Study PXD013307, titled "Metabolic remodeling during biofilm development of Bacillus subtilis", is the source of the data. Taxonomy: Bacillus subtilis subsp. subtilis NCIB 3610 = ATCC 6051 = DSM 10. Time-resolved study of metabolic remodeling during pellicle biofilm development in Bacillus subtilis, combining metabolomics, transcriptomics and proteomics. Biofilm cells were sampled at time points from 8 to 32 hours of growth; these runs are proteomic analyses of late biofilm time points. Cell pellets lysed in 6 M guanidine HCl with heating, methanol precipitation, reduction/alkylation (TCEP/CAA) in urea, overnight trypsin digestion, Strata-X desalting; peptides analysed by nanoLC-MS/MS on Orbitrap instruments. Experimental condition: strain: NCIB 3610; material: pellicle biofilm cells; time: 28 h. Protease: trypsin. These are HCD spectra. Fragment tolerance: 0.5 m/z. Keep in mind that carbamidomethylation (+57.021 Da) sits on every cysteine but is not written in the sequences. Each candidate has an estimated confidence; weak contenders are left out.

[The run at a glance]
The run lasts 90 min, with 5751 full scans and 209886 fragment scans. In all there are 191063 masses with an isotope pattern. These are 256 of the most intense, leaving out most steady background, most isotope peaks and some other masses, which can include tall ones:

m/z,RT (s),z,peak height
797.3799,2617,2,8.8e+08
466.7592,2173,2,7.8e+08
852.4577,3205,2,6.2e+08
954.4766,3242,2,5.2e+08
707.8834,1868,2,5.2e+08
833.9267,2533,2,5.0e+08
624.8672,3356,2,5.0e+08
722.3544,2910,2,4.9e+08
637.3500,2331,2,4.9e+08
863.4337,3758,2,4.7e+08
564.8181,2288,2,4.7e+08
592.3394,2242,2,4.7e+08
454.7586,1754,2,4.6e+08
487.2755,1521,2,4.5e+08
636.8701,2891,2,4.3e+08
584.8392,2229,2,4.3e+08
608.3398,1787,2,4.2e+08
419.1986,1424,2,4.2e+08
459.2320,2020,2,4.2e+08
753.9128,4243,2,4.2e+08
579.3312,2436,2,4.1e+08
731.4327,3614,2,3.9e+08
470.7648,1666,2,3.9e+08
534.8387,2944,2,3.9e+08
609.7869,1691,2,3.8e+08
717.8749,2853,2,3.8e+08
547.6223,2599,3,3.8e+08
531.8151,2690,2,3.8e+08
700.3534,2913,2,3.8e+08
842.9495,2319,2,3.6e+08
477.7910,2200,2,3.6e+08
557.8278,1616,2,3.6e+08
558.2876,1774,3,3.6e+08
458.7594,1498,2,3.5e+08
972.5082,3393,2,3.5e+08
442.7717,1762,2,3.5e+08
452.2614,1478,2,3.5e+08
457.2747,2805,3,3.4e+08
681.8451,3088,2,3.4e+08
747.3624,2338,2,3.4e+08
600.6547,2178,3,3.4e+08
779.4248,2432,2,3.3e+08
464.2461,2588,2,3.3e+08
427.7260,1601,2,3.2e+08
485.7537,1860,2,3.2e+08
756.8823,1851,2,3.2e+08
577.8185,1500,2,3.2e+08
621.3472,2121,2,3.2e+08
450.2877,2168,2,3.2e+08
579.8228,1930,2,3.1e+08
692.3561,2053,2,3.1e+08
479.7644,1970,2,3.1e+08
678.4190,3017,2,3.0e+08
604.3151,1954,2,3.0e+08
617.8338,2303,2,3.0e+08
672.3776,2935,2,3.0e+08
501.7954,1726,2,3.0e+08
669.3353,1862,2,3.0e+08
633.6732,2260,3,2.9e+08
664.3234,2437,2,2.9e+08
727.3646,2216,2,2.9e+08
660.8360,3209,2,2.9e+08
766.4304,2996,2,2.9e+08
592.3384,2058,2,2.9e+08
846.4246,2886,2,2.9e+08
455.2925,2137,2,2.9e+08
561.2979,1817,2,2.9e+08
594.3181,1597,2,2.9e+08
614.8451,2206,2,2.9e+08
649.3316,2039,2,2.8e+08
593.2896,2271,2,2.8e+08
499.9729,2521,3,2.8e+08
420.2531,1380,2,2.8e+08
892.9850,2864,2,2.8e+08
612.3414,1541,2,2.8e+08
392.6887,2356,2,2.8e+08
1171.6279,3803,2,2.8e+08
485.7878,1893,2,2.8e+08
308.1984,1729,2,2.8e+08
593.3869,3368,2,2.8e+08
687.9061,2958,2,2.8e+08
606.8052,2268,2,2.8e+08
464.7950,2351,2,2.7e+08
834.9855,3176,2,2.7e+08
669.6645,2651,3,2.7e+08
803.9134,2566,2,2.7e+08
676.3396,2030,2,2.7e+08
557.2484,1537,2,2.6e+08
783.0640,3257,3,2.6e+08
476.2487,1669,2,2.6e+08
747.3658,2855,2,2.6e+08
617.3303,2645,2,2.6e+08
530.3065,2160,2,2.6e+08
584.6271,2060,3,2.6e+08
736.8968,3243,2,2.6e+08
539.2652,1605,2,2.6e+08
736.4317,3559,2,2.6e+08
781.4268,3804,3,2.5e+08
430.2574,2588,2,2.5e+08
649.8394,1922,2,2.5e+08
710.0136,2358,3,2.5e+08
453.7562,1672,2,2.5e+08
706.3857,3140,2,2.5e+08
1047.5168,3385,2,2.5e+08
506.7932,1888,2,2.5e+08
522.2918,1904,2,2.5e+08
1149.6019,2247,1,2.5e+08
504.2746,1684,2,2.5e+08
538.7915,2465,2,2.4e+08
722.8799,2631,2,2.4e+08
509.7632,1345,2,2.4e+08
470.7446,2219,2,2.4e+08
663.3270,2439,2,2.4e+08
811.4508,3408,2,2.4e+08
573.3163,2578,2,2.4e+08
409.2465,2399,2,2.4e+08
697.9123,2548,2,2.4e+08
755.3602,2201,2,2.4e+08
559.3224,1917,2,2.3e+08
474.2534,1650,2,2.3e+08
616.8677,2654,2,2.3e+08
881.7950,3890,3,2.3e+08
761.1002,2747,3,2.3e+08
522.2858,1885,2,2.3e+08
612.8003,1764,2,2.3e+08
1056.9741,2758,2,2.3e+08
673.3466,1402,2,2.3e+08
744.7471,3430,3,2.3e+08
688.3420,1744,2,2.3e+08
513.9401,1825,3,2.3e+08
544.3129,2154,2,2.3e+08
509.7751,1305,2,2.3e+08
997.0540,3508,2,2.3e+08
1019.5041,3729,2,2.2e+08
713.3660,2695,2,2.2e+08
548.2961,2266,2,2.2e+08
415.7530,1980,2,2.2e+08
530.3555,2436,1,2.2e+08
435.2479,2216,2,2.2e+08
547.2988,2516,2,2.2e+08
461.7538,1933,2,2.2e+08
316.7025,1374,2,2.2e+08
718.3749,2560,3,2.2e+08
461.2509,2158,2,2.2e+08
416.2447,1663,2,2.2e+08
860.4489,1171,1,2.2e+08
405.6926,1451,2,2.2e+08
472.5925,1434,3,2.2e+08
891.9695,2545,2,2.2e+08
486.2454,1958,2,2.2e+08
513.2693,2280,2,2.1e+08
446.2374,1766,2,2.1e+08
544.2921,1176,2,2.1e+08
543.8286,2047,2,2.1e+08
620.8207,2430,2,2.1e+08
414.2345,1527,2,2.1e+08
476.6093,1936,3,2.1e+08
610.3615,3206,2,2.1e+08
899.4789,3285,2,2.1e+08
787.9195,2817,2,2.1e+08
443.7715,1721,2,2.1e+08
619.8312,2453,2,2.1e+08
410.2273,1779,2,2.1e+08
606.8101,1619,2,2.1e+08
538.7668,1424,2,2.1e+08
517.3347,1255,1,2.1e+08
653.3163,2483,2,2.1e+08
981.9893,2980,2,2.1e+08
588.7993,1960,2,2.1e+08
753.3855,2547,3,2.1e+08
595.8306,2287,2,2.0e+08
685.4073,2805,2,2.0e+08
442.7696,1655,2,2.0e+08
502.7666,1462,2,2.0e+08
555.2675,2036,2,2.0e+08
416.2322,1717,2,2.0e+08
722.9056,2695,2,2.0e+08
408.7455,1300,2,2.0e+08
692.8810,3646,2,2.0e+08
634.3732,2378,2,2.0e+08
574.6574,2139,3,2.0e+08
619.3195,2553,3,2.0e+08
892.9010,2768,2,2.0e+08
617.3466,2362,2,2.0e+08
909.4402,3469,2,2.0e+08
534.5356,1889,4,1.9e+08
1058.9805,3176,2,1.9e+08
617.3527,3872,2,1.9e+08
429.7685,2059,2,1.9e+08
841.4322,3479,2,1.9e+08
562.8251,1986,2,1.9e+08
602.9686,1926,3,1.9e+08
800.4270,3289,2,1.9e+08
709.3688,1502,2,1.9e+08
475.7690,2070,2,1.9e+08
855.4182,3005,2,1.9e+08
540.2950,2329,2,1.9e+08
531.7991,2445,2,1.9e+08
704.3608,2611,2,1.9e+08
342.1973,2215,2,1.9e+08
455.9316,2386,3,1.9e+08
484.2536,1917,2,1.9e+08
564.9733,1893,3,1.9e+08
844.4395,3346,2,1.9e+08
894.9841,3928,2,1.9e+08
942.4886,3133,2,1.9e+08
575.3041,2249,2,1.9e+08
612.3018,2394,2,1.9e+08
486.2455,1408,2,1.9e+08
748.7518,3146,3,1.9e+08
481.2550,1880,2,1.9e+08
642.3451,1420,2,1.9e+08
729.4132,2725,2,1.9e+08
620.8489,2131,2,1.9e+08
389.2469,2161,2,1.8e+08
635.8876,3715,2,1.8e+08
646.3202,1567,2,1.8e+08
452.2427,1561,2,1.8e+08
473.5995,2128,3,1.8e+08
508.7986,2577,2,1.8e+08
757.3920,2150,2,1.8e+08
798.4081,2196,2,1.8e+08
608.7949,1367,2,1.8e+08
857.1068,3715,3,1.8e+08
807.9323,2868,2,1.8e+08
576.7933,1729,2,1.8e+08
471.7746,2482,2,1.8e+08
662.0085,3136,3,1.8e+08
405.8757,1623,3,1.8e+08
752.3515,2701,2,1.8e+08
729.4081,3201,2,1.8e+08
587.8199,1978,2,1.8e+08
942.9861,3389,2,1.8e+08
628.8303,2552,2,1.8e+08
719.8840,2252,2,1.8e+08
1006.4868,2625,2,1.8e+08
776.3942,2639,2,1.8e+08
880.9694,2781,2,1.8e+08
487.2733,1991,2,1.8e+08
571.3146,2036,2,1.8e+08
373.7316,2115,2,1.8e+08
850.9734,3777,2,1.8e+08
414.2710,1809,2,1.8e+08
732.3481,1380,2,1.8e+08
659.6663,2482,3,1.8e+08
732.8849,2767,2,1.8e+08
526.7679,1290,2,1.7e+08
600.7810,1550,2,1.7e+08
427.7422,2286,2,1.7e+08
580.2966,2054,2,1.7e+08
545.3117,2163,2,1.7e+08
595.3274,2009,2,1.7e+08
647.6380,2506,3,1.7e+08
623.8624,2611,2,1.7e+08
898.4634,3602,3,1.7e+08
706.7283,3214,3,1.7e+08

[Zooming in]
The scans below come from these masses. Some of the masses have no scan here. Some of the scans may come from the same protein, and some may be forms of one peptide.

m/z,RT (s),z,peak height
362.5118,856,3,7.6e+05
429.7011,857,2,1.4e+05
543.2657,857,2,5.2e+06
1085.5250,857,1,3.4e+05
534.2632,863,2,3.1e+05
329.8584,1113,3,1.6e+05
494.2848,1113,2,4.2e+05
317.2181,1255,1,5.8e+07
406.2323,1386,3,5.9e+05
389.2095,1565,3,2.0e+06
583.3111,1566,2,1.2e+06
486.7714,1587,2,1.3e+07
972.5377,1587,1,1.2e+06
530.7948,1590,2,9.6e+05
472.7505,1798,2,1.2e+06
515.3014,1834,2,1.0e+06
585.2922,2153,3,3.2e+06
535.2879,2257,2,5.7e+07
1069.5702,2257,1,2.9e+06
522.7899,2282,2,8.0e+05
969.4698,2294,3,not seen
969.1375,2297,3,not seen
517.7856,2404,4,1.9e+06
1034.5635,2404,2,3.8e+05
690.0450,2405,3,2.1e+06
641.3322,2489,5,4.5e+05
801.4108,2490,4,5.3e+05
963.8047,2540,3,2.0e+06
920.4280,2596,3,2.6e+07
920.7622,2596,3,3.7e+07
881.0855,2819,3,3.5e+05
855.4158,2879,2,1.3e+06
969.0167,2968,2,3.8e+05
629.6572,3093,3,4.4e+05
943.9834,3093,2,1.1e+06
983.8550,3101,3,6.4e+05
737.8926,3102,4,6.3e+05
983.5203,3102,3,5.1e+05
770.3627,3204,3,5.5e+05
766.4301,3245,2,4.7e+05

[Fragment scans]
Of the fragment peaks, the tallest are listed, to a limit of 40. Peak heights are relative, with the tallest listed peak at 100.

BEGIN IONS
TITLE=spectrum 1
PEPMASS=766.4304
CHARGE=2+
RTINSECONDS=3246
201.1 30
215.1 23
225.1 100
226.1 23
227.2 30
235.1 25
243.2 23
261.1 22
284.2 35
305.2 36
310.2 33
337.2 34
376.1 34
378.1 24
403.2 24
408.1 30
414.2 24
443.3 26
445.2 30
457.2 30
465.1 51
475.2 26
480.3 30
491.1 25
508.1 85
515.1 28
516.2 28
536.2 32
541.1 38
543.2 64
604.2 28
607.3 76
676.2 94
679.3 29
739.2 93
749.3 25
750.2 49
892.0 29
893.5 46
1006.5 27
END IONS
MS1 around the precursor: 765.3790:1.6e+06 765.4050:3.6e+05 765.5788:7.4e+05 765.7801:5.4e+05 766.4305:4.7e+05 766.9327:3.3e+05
Best hit: ITLAQLSQMAGISAK [low]
From: HTH-type transcriptional activator Btr (btr, P40408), if the peptide is right
Fragment annotation:
y2-NH3: 201.1
b2: 215.1
y3: 305.2
b3-H2O: 310.2
y8++: 403.2
y5-H2O: 457.2
y5: 475.2

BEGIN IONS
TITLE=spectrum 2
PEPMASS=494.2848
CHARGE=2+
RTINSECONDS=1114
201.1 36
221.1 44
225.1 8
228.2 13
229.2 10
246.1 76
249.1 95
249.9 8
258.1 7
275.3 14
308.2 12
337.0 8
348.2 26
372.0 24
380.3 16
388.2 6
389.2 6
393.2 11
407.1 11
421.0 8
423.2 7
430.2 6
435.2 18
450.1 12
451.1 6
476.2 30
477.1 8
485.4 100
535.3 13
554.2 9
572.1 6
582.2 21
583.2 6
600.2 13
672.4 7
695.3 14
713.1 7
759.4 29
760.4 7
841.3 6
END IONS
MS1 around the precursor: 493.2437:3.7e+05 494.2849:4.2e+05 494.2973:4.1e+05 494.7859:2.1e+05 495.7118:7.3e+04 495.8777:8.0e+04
Best hit: EVSHFIKK [very high]
From: Transcription repressor NadR (nadR, P39667)
Fragment annotation:
a2: 201.1
y2-NH3: 258.1
y2: 275.3
y6++: 380.3
y3: 388.2
y7++: 430.2
b4-H2O: 435.2
prec-H2O++: 485.4
y4: 535.3
b5-H2O: 582.2
b5-H2O M+1: 583.2
b5: 600.2
y5: 672.4
b6-H2O: 695.3
y6: 759.4
y6 M+1: 760.4
b7: 841.3

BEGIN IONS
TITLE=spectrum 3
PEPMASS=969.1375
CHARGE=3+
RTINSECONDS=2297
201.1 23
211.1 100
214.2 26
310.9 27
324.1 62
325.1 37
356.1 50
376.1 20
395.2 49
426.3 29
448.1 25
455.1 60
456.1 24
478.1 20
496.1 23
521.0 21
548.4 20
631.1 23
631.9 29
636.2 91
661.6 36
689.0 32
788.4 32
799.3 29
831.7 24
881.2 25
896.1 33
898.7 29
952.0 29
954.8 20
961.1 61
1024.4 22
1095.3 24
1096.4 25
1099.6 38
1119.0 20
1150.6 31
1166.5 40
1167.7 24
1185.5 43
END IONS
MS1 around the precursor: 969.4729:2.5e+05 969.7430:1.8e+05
Best hit: NVPIIATSQGYVYM(ox)DAAAQQHQQAER [high]
From: Transcription repressor NadR (nadR, P39667)
Fragment annotation:
b2: 214.2
b3: 310.9
y9++: 548.4
y5: 631.1
y17+++: 661.6
y14++: 831.7
y15++: 881.2
y7: 896.1
y8: 1024.4
y9: 1095.3
y10: 1166.5
y21++: 1185.5

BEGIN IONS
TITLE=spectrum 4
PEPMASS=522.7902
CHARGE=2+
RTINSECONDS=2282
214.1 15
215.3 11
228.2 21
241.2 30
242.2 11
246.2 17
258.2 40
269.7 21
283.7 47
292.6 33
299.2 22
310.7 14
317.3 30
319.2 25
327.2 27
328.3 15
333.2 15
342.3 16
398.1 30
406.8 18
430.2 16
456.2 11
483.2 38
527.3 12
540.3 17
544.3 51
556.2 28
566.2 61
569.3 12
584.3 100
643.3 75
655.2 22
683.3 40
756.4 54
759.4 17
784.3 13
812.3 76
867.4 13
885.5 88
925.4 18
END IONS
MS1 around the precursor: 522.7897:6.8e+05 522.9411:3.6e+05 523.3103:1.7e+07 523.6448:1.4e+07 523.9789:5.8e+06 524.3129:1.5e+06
Best hit: not identified

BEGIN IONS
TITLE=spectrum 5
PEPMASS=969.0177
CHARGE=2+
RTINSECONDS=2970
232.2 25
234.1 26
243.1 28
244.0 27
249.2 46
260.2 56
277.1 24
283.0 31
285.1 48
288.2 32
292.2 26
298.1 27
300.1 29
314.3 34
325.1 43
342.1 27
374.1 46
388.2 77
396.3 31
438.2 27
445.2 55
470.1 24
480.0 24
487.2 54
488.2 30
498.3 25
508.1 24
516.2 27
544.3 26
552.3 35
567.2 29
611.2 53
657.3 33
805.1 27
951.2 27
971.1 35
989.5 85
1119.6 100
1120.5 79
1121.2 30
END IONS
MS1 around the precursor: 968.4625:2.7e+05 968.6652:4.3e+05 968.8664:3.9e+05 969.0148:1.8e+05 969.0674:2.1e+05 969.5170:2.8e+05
Best hit: MQNAVIYQPVQIEYLK [high]
From: HTH-type transcriptional activator Btr (btr, P40408)
Fragment annotation:
a2: 232.2
b2-NH3: 243.1
y2: 260.2
b3: 374.1
b4: 445.2
a5: 516.2
b5: 544.3
y4: 552.3
b6: 657.3
y8: 989.5

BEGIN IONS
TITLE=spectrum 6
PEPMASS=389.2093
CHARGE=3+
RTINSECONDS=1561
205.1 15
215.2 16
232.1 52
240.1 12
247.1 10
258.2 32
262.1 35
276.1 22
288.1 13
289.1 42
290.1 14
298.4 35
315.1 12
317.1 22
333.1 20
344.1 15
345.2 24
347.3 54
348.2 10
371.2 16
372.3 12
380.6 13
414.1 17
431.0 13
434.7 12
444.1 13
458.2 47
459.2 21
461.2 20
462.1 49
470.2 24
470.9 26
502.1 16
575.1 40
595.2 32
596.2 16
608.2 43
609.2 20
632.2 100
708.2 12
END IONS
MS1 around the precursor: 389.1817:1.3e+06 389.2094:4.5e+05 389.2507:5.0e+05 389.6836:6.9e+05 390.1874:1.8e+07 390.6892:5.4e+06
Best hit: IIACLHGPER [very high]
From: Transcription repressor NadR (nadR, P39667)
Fragment annotation:
y5++: 298.4
y7++: 434.7
y4 or b4: 458.2
y8++: 470.2
y5: 595.2
y5 M+1: 596.2
y6 or b6: 708.2

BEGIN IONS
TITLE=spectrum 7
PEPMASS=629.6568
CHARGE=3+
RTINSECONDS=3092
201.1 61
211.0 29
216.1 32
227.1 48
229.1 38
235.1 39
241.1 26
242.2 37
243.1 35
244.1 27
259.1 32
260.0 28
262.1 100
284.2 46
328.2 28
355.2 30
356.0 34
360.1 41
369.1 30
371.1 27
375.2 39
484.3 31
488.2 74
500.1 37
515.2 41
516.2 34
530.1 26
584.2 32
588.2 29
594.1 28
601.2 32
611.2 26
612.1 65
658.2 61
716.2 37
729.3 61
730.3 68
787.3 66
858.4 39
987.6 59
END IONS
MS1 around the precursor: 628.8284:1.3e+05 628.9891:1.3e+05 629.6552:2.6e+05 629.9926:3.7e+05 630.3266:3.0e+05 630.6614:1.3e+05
Best hit: IDQACQALEEAGILIKD [very high]
From: Transcription repressor NadR (nadR, P39667)
Fragment annotation:
a2: 201.1
b2-H2O: 211.0
b2: 229.1
y2: 262.1
y3: 375.2
y4: 488.2
b9++: 515.2
b5: 588.2
y5: 601.2
y6: 658.2
b6: 716.2
y7: 729.3
y13++: 730.3
b7: 787.3
y8: 858.4
y9: 987.6

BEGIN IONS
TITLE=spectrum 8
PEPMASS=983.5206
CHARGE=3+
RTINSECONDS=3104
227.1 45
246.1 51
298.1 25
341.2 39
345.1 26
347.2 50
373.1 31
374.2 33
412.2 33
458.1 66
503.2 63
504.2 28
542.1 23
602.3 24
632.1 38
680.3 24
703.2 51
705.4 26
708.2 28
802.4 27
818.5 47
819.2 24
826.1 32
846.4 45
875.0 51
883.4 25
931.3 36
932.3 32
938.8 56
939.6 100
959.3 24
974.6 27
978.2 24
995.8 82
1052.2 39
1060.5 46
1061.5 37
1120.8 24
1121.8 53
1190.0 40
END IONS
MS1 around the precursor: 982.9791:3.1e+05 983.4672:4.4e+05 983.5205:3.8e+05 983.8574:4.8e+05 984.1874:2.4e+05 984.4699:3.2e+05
Best hit: IIACLHGPERTEEELQLIVDEGVTVK [very high]
From: Transcription repressor NadR (nadR, P39667)
Fragment annotation:
b2: 227.1
y2: 246.1
b3: 298.1
y3: 347.2
b4: 458.1
y5: 503.2
y5 M+1: 504.2
y6: 632.1
a6 or b12-H2O++: 680.3
b6: 708.2
b14++: 818.5
y8: 846.4
b15++: 875.0
b16++: 938.8
y9: 959.3
b17++: 995.8
b18++: 1052.2
y20++: 1120.8
y21++: 1190.0

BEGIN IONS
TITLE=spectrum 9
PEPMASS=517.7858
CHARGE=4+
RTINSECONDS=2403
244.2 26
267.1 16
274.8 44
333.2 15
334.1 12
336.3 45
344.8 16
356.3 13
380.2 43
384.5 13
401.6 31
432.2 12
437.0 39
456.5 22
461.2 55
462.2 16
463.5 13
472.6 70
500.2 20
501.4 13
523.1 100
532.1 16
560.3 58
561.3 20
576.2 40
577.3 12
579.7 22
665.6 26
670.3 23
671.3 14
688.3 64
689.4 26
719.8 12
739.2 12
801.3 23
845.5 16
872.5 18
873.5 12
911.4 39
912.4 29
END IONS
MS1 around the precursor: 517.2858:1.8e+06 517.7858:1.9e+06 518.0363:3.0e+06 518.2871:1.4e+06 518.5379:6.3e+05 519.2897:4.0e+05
Best hit: IEHPVYGDLTAAIQVGTRK [very high]
From: Transcription repressor NadR (nadR, P39667)
Fragment annotation:
y6++: 344.8
b3: 380.2
y4: 461.2
y4 M+1: 462.2
y9++: 472.6
y10++: 523.1
y5: 560.3
y5 M+1: 561.3
b5: 576.2
b5 M+1: 577.3
y11++: 579.7
y13++: 665.6
y6: 688.3
y6 M+1: 689.4
b6: 739.2
y7: 801.3
y16++: 845.5
y8: 872.5
y8 M+1: 873.5
b8: 911.4
b8 M+1: 912.4

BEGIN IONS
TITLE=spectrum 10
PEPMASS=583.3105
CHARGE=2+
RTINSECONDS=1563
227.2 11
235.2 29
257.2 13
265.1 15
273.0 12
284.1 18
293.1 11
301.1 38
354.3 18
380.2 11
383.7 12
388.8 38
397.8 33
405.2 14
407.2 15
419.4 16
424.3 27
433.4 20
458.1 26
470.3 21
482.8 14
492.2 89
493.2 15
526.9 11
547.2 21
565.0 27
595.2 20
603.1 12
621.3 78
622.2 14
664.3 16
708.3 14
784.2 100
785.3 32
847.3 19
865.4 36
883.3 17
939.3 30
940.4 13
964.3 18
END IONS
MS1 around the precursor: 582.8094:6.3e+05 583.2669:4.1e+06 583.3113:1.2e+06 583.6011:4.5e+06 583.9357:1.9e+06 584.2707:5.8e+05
Best hit: IIACLHGPER [high]
From: Transcription repressor NadR (nadR, P39667)
Fragment annotation:
b2: 227.2
y4 or b4: 458.1
y8++: 470.3
y9++: 526.9
y5: 595.2
y6 or b6: 708.3
y8: 939.3
y8 M+1: 940.4

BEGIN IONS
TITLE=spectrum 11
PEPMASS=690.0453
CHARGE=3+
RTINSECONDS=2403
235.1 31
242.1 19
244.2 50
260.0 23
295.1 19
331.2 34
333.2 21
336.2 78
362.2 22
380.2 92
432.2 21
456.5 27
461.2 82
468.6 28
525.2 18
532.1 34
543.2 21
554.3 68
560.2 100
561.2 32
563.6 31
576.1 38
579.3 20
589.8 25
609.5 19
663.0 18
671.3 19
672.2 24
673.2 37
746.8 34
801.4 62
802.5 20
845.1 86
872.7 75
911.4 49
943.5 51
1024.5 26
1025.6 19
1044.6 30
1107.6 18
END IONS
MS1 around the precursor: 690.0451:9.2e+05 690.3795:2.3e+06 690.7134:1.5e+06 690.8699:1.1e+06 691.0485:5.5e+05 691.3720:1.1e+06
The same neutral mass as scan 9, in a different charge state and at about the same time. Recurring here: scan 9's b3, b8, y4, y5, y7, y11++ and y16++.
Best hit: IEHPVYGDLTAAIQVGTRK [very high]
From: Transcription repressor NadR (nadR, P39667)
Fragment annotation:
b3-H2O: 362.2
b3: 380.2
b8++: 456.5
y4: 461.2
y5-NH3: 543.2
b10-H2O++: 554.3
y5: 560.2
y5 M+1: 561.2
b10++ or y16+++: 563.6
y11++: 579.3
b11-H2O++: 589.8
y17+++: 609.5
y6-NH3: 671.3
y14++: 746.8
y7: 801.4
y7 M+1: 802.5
y16++: 845.1
b8: 911.4
y9: 943.5
b9: 1024.5
b9 M+1: 1025.6
y10: 1044.6
b10-H2O: 1107.6

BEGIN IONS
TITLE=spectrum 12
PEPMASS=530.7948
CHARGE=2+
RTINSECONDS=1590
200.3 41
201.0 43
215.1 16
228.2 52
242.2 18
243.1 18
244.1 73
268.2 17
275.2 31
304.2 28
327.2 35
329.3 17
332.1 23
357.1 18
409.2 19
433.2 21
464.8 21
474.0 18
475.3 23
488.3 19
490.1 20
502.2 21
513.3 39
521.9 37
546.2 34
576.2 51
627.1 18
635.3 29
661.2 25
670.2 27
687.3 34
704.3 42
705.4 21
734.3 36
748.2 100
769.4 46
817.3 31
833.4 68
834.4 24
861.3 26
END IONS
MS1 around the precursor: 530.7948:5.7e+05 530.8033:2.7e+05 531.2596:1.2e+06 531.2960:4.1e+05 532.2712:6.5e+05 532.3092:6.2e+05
Best hit: NIVVM(ox)GVANK [very high]
From: Enoyl-[acyl-carrier-protein] reductase [NADH] FabI (fabI, P54616)
Fragment annotation:
b2: 228.2
b3: 327.2
y3: 332.1
b4-NH3: 409.2
y9++: 474.0
y5: 488.3
prec-H2O++: 521.9
y6: 635.3
y7: 734.3
y8: 833.4
y8 M+1: 834.4

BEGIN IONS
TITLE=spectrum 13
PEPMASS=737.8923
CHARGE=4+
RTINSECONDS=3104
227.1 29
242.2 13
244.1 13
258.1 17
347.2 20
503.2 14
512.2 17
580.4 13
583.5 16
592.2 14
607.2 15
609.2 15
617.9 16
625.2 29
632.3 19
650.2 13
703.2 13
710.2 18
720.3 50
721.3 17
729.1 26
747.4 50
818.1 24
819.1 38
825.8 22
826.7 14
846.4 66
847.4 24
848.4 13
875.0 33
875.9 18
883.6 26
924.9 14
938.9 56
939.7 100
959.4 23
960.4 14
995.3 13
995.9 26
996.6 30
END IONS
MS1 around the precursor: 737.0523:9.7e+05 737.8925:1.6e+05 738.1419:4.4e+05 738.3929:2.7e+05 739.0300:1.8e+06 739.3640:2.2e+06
The same neutral mass as scan 8, at another charge and at about the same time. Recurring here: scan 8's b15++, b16++, b17++, y3, y5, y6, y8 and y9.
Best hit: IIACLHGPERTEEELQLIVDEGVTVK [high]
From: Transcription repressor NadR (nadR, P39667)
Fragment annotation:
b2: 227.1
y3: 347.2
y5: 503.2
y6: 632.3
y7: 747.4
y8: 846.4
y8 M+1: 847.4
b15++: 875.0
b16++: 938.9
y9: 959.4
y9 M+1: 960.4
b17++: 995.9

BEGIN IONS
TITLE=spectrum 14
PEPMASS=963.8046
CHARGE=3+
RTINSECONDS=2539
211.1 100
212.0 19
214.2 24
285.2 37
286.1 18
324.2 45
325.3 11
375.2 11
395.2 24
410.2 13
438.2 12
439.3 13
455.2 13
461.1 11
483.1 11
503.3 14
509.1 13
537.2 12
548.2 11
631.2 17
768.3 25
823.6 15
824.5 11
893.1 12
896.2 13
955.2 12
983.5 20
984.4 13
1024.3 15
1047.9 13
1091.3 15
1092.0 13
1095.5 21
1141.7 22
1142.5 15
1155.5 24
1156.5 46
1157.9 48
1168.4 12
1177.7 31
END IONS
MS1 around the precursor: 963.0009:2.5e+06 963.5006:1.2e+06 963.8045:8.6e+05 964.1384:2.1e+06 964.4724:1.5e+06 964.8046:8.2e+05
Relative to scan 3, the neutral mass is about 16.00 Da lighter. The peaks in common include that scan's b2, y5, y7, y8, y9 and y9++.
Best hit: NVPIIATSQGYVYMDAAAQQHQQAER [very high]
From: Transcription repressor NadR (nadR, P39667)
Fragment annotation:
b2: 214.2
y3: 375.2
y4: 503.3
b5: 537.2
y9++: 548.2
y5: 631.2
y6: 768.3
y24+++: 893.1
y7: 896.2
y16++: 955.2
y17++: 983.5
y8: 1024.3
y18++: 1047.9
y19++: 1091.3
y9: 1095.5
y20++: 1141.7

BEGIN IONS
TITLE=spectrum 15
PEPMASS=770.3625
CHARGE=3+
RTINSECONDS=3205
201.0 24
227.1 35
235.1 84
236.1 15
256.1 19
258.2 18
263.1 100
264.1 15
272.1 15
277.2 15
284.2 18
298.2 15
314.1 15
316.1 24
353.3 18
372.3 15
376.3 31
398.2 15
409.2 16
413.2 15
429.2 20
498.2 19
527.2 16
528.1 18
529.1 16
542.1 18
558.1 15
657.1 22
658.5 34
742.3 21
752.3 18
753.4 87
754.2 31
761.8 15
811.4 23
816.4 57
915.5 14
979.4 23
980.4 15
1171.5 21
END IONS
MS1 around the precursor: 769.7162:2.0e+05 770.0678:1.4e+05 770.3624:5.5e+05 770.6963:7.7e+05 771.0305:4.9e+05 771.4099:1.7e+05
Best hit: VYLLSLDPWNEYSACGHER [high]
From: HTH-type transcriptional activator Btr (btr, P40408)
Fragment annotation:
a2: 235.1
b2: 263.1
b3: 376.3
y4: 498.2
b11-H2O++: 657.1
y5: 658.5
y12++: 753.4
y7: 816.4
y8: 979.4
y8 M+1: 980.4

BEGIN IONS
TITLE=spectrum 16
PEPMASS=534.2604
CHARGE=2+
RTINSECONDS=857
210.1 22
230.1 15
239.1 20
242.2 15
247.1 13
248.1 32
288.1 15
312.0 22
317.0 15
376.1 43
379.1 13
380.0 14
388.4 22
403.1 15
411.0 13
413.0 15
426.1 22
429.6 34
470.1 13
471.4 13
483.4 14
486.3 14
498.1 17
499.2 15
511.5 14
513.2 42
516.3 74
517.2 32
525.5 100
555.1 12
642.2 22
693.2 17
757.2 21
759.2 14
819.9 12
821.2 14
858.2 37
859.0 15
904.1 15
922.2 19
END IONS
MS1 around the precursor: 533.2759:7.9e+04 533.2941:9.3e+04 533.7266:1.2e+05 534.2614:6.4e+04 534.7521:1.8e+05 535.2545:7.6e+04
Best hit: unassigned

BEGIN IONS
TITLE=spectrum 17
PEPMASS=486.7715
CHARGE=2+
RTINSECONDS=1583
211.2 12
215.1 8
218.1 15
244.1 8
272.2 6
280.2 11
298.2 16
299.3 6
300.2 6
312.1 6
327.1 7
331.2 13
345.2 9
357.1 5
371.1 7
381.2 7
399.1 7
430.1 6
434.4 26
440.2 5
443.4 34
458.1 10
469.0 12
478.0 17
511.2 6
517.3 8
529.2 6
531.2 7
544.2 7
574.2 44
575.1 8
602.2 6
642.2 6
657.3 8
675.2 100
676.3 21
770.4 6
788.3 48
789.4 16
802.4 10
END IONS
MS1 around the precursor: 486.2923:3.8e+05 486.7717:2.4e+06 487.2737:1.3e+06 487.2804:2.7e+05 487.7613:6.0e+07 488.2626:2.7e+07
Best hit: SPLTGGELAK [very high]
From: Transcription repressor NadR (nadR, P39667)
Fragment annotation:
y2: 218.1
b3-H2O: 280.2
b3: 298.2
y3: 331.2
a4: 371.1
b4-H2O: 381.2
b4: 399.1
y9-H2O++: 434.4
y9++: 443.4
prec-H2O++: 478.0
y5: 517.3
y6: 574.2
y6 M+1: 575.1
b7: 642.2
y7-H2O: 657.3
y7: 675.2
y7 M+1: 676.3
y8-H2O: 770.4
y8: 788.3
y8 M+1: 789.4

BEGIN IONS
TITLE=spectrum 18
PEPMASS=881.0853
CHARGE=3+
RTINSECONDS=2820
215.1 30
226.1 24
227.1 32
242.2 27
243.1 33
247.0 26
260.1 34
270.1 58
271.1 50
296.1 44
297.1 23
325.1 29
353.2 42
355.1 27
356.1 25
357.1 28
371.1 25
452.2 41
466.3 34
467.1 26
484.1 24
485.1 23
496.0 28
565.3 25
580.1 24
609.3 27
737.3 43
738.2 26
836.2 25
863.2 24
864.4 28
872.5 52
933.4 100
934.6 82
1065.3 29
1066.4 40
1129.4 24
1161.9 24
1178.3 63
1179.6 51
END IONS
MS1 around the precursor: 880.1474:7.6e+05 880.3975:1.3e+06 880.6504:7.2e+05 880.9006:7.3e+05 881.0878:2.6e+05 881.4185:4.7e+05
Best hit: WTSYYYQHYSTDIPVQLSAYR [high]
From: HTH-type transcriptional activator Btr (btr, P40408)
Fragment annotation:
a2: 260.1
b2-H2O: 270.1
b3-H2O: 357.1
b8++: 565.3
y5: 609.3
y6: 737.3
y6 M+1: 738.2
b6: 864.4
y8: 933.4
b8: 1129.4

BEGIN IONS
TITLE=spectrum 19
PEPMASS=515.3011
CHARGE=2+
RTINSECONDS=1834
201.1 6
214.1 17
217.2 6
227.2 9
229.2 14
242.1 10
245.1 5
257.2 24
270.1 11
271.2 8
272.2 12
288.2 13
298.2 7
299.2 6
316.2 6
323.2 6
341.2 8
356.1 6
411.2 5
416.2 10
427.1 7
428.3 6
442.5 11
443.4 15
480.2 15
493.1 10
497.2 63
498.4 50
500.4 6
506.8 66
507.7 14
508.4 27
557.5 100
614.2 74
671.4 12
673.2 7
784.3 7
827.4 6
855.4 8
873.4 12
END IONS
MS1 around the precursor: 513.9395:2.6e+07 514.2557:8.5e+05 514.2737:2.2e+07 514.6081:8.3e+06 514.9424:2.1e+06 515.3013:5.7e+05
Best hit: RSIAWGIAR [very high]
From: Enoyl-[acyl-carrier-protein] reductase [NADH] FabI (fabI, P54616)
Fragment annotation:
b2-NH3: 227.2
y2-NH3: 229.2
y3-H2O: 341.2
b4-NH3: 411.2
y4: 416.2
b5: 614.2
b6: 671.4
y6: 673.2
b7: 784.3
a8: 827.4
b8: 855.4
y8: 873.4

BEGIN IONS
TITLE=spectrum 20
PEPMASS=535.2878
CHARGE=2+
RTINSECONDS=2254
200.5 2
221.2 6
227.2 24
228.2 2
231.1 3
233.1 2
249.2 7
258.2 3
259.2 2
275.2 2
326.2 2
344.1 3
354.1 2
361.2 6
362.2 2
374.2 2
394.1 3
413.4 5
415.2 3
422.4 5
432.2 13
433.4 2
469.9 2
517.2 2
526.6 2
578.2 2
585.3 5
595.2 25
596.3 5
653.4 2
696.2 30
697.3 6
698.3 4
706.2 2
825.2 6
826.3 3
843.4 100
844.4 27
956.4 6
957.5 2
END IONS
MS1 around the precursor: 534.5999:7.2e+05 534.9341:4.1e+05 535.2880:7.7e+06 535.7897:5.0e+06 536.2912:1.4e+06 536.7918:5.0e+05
Best hit: LIFTYAGER [very high]
From: Enoyl-[acyl-carrier-protein] reductase [NADH] FabI (fabI, P54616)
Fragment annotation:
b2: 227.2
y3-NH3: 344.1
y3: 361.2
y3 M+1: 362.2
b3: 374.2
y4-NH3: 415.2
y7++: 422.4
y4: 432.2
y5: 595.2
y5 M+1: 596.3
y6: 696.2
y6 M+1: 697.3
y7-H2O: 825.2
y7-H2O M+1: 826.3
y7: 843.4
y7 M+1: 844.4
y8: 956.4
y8 M+1: 957.5

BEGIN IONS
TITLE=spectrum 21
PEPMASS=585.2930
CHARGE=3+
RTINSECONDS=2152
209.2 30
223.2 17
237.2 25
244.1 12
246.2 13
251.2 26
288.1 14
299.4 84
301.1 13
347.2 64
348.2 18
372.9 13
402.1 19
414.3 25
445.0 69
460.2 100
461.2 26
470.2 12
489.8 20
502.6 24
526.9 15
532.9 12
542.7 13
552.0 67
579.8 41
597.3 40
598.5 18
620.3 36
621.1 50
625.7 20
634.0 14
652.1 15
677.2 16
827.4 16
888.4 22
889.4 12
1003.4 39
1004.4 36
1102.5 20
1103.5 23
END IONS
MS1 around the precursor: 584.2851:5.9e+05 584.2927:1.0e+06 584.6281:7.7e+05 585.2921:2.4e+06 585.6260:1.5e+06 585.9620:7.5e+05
Best hit: TGENLHVDSGFHITAR [very high]
From: Enoyl-[acyl-carrier-protein] reductase [NADH] FabI (fabI, P54616)
Fragment annotation:
y2: 246.2
b3: 288.1
y5++: 299.4
y3: 347.2
y6++: 372.9
b4: 402.1
y8++: 445.0
y4: 460.2
y4 M+1: 461.2
b13+++: 470.2
y13+++: 489.8
y9++: 502.6
y14+++: 532.9
y10-H2O++: 542.7
y10++: 552.0
y5: 597.3
y5 M+1: 598.5
y11++: 620.3
b6: 652.1
y12++: 677.2
y15++: 827.4
y8: 888.4
y8 M+1: 889.4
y9: 1003.4
y10: 1102.5

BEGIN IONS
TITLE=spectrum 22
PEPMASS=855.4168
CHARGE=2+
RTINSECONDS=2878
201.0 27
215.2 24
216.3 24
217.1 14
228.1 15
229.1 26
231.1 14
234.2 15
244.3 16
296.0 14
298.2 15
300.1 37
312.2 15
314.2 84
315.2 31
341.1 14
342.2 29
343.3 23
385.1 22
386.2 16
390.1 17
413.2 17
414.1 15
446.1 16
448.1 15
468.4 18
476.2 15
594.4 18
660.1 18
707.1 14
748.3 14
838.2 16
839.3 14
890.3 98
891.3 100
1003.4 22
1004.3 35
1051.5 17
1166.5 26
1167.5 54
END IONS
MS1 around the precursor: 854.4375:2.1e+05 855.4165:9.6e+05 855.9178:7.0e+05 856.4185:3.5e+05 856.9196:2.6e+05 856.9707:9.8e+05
Best hit: IAEVMYLPSEESWR [very high]
From: HTH-type transcriptional activator Btr (btr, P40408)
Fragment annotation:
b3-H2O: 296.0
b3: 314.2
a4: 385.1
b4: 413.2
y7++: 446.1
y3: 448.1
y7: 890.3
y8: 1003.4
b9: 1004.3
y9: 1166.5

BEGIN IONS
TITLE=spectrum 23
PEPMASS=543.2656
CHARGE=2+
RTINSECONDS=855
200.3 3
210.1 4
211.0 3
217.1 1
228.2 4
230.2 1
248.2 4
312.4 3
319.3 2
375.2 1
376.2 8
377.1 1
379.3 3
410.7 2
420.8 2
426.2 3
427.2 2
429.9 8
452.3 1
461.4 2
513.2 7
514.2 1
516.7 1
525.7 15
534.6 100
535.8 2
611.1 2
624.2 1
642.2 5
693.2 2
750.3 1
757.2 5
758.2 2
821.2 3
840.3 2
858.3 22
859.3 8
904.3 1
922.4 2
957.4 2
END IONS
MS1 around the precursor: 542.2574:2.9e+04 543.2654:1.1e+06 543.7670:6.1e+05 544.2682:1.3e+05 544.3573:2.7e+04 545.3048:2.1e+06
Best hit: QVTDEHGATK [very high]
From: Copper-binding protein CutI (cutI, P94431)
Fragment annotation:
b2-H2O: 210.1
b2: 228.2
y2: 248.2
y4: 376.2
y4 M+1: 377.1
y7++: 379.3
b4-H2O: 426.2
y8++: 429.9
y5: 513.2
y5 M+1: 514.2
y6: 642.2
y7: 757.2
y7 M+1: 758.2
b8-NH3: 821.2
y8: 858.3
y8 M+1: 859.3
b9-NH3: 922.4

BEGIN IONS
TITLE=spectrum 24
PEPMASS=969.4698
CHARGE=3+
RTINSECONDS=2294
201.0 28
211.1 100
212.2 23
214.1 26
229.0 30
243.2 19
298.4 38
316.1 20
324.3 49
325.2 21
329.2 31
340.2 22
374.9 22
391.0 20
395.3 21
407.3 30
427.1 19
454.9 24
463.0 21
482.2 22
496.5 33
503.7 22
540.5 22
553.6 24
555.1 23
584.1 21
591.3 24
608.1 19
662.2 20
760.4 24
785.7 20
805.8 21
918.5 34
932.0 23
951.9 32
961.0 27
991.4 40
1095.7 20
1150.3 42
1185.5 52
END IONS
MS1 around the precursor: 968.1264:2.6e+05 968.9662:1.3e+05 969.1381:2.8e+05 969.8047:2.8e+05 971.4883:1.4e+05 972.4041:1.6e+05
Best hit: NVPIIATSQGYVYM(ox)DAAAQQHQQAER with an M+1 precursor [moderate]; else NVPIIATSQ(deam)GYVYM(ox)DAAAQQHQQAER [very low]
From: Transcription repressor NadR (nadR, P39667)
Fragment annotation, taking the likeliest candidate:
b2: 214.1
b4-NH3: 407.3
y14+++: 555.1
y10++: 584.1
b6-NH3: 591.3
y17++: 991.4
y9: 1095.7
y21++: 1185.5

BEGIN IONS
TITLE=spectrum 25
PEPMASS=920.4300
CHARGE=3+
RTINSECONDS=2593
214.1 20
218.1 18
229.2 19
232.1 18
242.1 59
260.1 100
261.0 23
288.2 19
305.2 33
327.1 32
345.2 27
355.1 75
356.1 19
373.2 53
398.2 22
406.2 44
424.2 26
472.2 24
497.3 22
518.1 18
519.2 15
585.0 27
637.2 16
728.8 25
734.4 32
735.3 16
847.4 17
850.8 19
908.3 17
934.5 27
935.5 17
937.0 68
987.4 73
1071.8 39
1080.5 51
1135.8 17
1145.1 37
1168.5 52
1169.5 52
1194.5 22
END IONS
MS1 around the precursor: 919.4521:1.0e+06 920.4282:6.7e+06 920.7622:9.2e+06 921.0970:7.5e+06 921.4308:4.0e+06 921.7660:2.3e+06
Best hit: DGSIVEWTGDEDADTPHSITNITSAK [very high]
From: Copper-binding protein CutI (cutI, P94431)
Fragment annotation:
y2: 218.1
a3: 232.1
b3-H2O: 242.1
b3: 260.1
y3-NH3: 288.2
y3: 305.2
a4: 345.2
b4-H2O: 355.1
b4-H2O M+1: 356.1
b4: 373.2
y4: 406.2
y8++: 424.2
b5: 472.2
y5: 519.2
y11++: 585.0
y14++: 728.8
y7: 734.4
y7 M+1: 735.3
y8: 847.4
y16++: 850.8
y17++: 908.3
y9: 934.5
y9 M+1: 935.5
y19++: 987.4
y20++: 1080.5
y11: 1168.5
y22++: 1194.5

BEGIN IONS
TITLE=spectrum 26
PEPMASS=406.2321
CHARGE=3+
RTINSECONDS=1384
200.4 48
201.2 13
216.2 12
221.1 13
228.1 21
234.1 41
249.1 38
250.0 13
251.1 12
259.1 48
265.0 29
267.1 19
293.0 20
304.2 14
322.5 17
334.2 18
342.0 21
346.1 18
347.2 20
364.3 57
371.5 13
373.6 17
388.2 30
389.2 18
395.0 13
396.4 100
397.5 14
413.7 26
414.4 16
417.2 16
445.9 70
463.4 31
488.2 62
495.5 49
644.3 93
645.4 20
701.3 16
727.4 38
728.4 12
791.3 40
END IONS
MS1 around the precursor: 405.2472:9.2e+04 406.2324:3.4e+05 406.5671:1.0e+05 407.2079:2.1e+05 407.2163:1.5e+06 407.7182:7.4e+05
Compared with scan 12, this peptide measures about 156.10 Da heavier. Recurring here: scan 12's b2. Shifted by that mass: that scan's y3 to 488.2 (y4 here), y5 to 644.3 (y6 here), y6 to 791.3 (y7 here).
Best hit: NIVVM(ox)GVANKR [very high]
From: Enoyl-[acyl-carrier-protein] reductase [NADH] FabI (fabI, P54616)
Fragment annotation:
b2: 228.1
y6++: 322.5
y7++: 396.4
y3: 417.2
y8++: 445.9
y4: 488.2
y9++: 495.5
y6: 644.3
y6 M+1: 645.4
y7: 791.3

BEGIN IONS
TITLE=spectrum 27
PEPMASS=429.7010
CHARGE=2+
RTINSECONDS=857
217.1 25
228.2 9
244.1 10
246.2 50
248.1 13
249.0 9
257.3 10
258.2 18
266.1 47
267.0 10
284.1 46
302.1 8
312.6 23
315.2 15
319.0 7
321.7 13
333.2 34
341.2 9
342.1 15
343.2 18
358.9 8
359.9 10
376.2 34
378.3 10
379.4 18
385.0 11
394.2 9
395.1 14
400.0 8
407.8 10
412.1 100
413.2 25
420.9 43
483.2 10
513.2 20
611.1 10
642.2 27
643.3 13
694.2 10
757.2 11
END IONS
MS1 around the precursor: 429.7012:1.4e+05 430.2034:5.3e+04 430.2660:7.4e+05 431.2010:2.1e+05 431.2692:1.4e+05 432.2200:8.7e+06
Compared with scan 23, the neutral mass is about 227.13 Da lighter. The two peak together, so the shorter may have broken off the longer in the ion source. The peaks in common include scan 23's y2, y4, y5, y6 and y7.
Best hit: TDEHGATK [very high]
From: Copper-binding protein CutI (cutI, P94431)
Fragment annotation:
b2: 217.1
y2: 248.1
y5++: 257.3
y3-NH3: 302.1
y3: 319.0
y6++: 321.7
y4: 376.2
prec-H2O++: 420.9
b4: 483.2
y5: 513.2
b6: 611.1
y6: 642.2
y6 M+1: 643.3
b7-H2O: 694.2
y7: 757.2

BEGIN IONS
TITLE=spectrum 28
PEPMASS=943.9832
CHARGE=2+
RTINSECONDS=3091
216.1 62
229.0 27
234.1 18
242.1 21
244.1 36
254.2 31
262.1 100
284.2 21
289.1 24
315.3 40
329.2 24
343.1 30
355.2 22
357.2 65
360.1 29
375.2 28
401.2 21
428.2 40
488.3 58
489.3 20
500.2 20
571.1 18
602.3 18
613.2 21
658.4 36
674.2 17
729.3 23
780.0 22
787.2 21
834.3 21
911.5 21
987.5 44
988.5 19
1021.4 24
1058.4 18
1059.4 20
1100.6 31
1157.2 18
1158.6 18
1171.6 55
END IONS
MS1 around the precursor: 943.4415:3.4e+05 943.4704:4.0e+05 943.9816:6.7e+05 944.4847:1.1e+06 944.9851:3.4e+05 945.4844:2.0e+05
The same neutral mass as scan 7, in a different charge state and at about the same time. Recurring here: scan 7's b2, b7, y2, y3, y4, y6, y7 and y9.
Best hit: IDQACQALEEAGILIKD [very high]
From: Transcription repressor NadR (nadR, P39667)
Fragment annotation:
b2: 229.0
y2-H2O: 244.1
y2: 262.1
a3: 329.2
b3: 357.2
y3: 375.2
b4: 428.2
y4: 488.3
y4 M+1: 489.3
b5-NH3: 571.1
y6: 658.4
y7: 729.3
b7: 787.2
y9: 987.5
y9 M+1: 988.5
y10: 1100.6
b10: 1158.6
y11: 1171.6

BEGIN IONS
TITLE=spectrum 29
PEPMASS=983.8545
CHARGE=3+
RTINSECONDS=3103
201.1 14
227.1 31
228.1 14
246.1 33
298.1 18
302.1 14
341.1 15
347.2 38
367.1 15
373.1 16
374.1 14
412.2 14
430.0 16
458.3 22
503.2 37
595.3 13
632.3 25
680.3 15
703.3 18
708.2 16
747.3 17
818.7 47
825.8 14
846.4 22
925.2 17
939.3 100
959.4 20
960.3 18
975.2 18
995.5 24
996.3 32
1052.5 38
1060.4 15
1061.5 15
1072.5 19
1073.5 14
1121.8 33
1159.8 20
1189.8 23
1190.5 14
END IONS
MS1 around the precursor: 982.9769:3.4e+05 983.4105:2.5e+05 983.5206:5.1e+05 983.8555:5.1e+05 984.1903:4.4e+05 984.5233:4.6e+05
Best hit: IIACLHGPERTEEELQLIVDEGVTVK with an M+1 precursor [high]; else IIACLHGPERTEEELQ(deam)LIVDEGVTVK [very low]
From: Transcription repressor NadR (nadR, P39667)
Fragment annotation, taking the likeliest candidate:
b2: 227.1
y2: 246.1
b3: 298.1
y3: 347.2
b4: 458.3
y5: 503.2
y6: 632.3
a6 or b12-H2O++: 680.3
b6: 708.2
y7: 747.3
b14++: 818.7
y8: 846.4
b16++: 939.3
y9: 959.4
b17++: 995.5
b18++: 1052.5
y10: 1072.5
y10 M+1: 1073.5
y21++: 1189.8

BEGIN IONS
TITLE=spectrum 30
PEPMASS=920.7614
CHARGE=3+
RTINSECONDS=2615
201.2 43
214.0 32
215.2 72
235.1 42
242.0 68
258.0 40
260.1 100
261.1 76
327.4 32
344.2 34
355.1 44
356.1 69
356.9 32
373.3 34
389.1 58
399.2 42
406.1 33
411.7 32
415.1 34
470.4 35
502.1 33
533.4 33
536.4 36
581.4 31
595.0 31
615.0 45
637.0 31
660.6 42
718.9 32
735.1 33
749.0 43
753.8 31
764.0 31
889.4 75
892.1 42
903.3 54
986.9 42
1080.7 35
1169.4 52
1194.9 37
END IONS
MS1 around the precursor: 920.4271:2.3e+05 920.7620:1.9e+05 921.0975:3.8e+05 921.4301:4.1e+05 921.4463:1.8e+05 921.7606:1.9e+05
Best hit: DGSIVEWTGDEDADTPHSITNITSAK with an M+1 precursor [low]; else DGSIVEWTGDEDADTPHSITN(deam)ITSAK [very low]
From: Copper-binding protein CutI (cutI, P94431), if the peptide is right
Fragment annotation, taking the likeliest candidate:
b3: 260.1
b4: 373.3
y4: 406.1
y19++: 986.9

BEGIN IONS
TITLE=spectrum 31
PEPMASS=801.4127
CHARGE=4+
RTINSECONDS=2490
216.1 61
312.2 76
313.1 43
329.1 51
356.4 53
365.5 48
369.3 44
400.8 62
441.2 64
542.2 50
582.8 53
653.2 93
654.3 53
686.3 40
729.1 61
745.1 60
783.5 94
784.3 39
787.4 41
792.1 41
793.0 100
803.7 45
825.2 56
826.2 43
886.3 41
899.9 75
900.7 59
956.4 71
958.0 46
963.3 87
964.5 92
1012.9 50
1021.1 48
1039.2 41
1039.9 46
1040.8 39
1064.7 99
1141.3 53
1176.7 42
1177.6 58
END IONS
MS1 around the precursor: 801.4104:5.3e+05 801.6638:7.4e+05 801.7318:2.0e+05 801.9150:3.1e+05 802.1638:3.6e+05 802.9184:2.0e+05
Best hit: KINSTNAAYLSQLTDGVHLHTLTAPDEHR [very high]
From: Transcription repressor NadR (nadR, P39667)
Fragment annotation:
y2: 312.2
b8++: 400.8
y3: 441.2
y5: 653.2
y14++: 792.1
y7: 825.2
y16++: 899.9
y17++: 956.4
b9: 963.3
y9: 1039.2
y10: 1176.7

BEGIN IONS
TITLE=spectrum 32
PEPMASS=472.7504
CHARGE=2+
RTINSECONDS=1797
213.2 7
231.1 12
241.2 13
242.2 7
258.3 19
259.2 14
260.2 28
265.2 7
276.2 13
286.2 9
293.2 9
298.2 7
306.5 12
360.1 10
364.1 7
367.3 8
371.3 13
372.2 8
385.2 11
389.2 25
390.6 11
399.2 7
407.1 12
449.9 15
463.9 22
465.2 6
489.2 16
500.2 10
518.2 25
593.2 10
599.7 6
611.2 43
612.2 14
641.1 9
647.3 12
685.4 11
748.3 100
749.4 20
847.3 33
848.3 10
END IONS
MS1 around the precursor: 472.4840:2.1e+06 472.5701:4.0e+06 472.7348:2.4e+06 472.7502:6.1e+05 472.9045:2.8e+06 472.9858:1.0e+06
Best hit: none found

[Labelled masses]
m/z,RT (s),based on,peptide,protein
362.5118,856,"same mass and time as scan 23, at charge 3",QVTDEHGATK,cutI
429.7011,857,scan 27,TDEHGATK,cutI
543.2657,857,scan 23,QVTDEHGATK,cutI
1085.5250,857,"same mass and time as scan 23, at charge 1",QVTDEHGATK,cutI
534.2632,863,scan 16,not assigned,-
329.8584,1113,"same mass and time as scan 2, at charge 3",EVSHFIKK,nadR
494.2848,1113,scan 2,EVSHFIKK,nadR
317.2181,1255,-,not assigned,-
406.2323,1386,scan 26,NIVVM(ox)GVANKR,fabI
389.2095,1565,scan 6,IIACLHGPER,nadR
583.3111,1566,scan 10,IIACLHGPER,nadR
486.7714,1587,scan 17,SPLTGGELAK,nadR
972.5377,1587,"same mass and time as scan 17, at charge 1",SPLTGGELAK,nadR
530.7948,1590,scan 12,NIVVM(ox)GVANK,fabI
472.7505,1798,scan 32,not assigned,-
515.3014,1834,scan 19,RSIAWGIAR,fabI
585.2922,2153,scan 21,TGENLHVDSGFHITAR,fabI
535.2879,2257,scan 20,LIFTYAGER,fabI
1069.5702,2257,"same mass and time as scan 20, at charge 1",LIFTYAGER,fabI
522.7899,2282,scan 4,not assigned,-
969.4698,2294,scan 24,NVPIIATSQGYVYM(ox)DAAAQQHQQAER with an M+1 precursor (uncertain),nadR
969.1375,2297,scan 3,NVPIIATSQGYVYM(ox)DAAAQQHQQAER,nadR
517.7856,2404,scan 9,IEHPVYGDLTAAIQVGTRK,nadR
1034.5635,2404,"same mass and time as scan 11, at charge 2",IEHPVYGDLTAAIQVGTRK,nadR
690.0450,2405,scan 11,IEHPVYGDLTAAIQVGTRK,nadR
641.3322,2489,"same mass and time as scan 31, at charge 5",KINSTNAAYLSQLTDGVHLHTLTAPDEHR,nadR
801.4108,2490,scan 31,KINSTNAAYLSQLTDGVHLHTLTAPDEHR,nadR
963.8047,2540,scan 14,NVPIIATSQGYVYMDAAAQQHQQAER,nadR
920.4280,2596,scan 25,DGSIVEWTGDEDADTPHSITNITSAK,cutI
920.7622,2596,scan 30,DGSIVEWTGDEDADTPHSITNITSAK with an M+1 precursor (only a guess),"cutI, if the peptide is right"
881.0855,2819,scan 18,WTSYYYQHYSTDIPVQLSAYR,btr
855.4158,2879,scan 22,IAEVMYLPSEESWR,btr
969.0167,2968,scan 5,MQNAVIYQPVQIEYLK,btr
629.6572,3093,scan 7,IDQACQALEEAGILIKD,nadR
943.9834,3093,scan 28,IDQACQALEEAGILIKD,nadR
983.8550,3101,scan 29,IIACLHGPERTEEELQLIVDEGVTVK with an M+1 precursor,nadR
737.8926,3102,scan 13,IIACLHGPERTEEELQLIVDEGVTVK,nadR
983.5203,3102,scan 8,IIACLHGPERTEEELQLIVDEGVTVK,nadR
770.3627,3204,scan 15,VYLLSLDPWNEYSACGHER,btr
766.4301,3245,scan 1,ITLAQLSQMAGISAK (uncertain),"btr, if the peptide is right"

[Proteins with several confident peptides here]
- Scans 2, 3, 6, 7, 8, 9, 10, 11, 13, 14, 17, 24, 28, 29 and 31: 8 peptides of Transcription repressor NadR (nadR, P39667). These scans cover residues 25-34, 54-105 and 109-180 of its 180 residues.
- Scans 5, 15, 18 and 22: 4 peptides of HTH-type transcriptional activator Btr (btr, P40408). These scans cover residues 1-16, 296-316, 353-366 and 497-515 of its 529 residues. Scan 1 may belong here too.
- Scans 12, 19, 20, 21 and 26: 5 peptides of Enoyl-[acyl-carrier-protein] reductase [NADH] FabI (fabI, P54616). These scans cover residues 9-27, 36-44 and 243-258 of its 258 residues.
- Scans 23, 25 and 27: 3 peptides of Copper-binding protein CutI (cutI, P94431). These scans cover residues 131-166 of its 204 residues. Scan 30 may belong here too.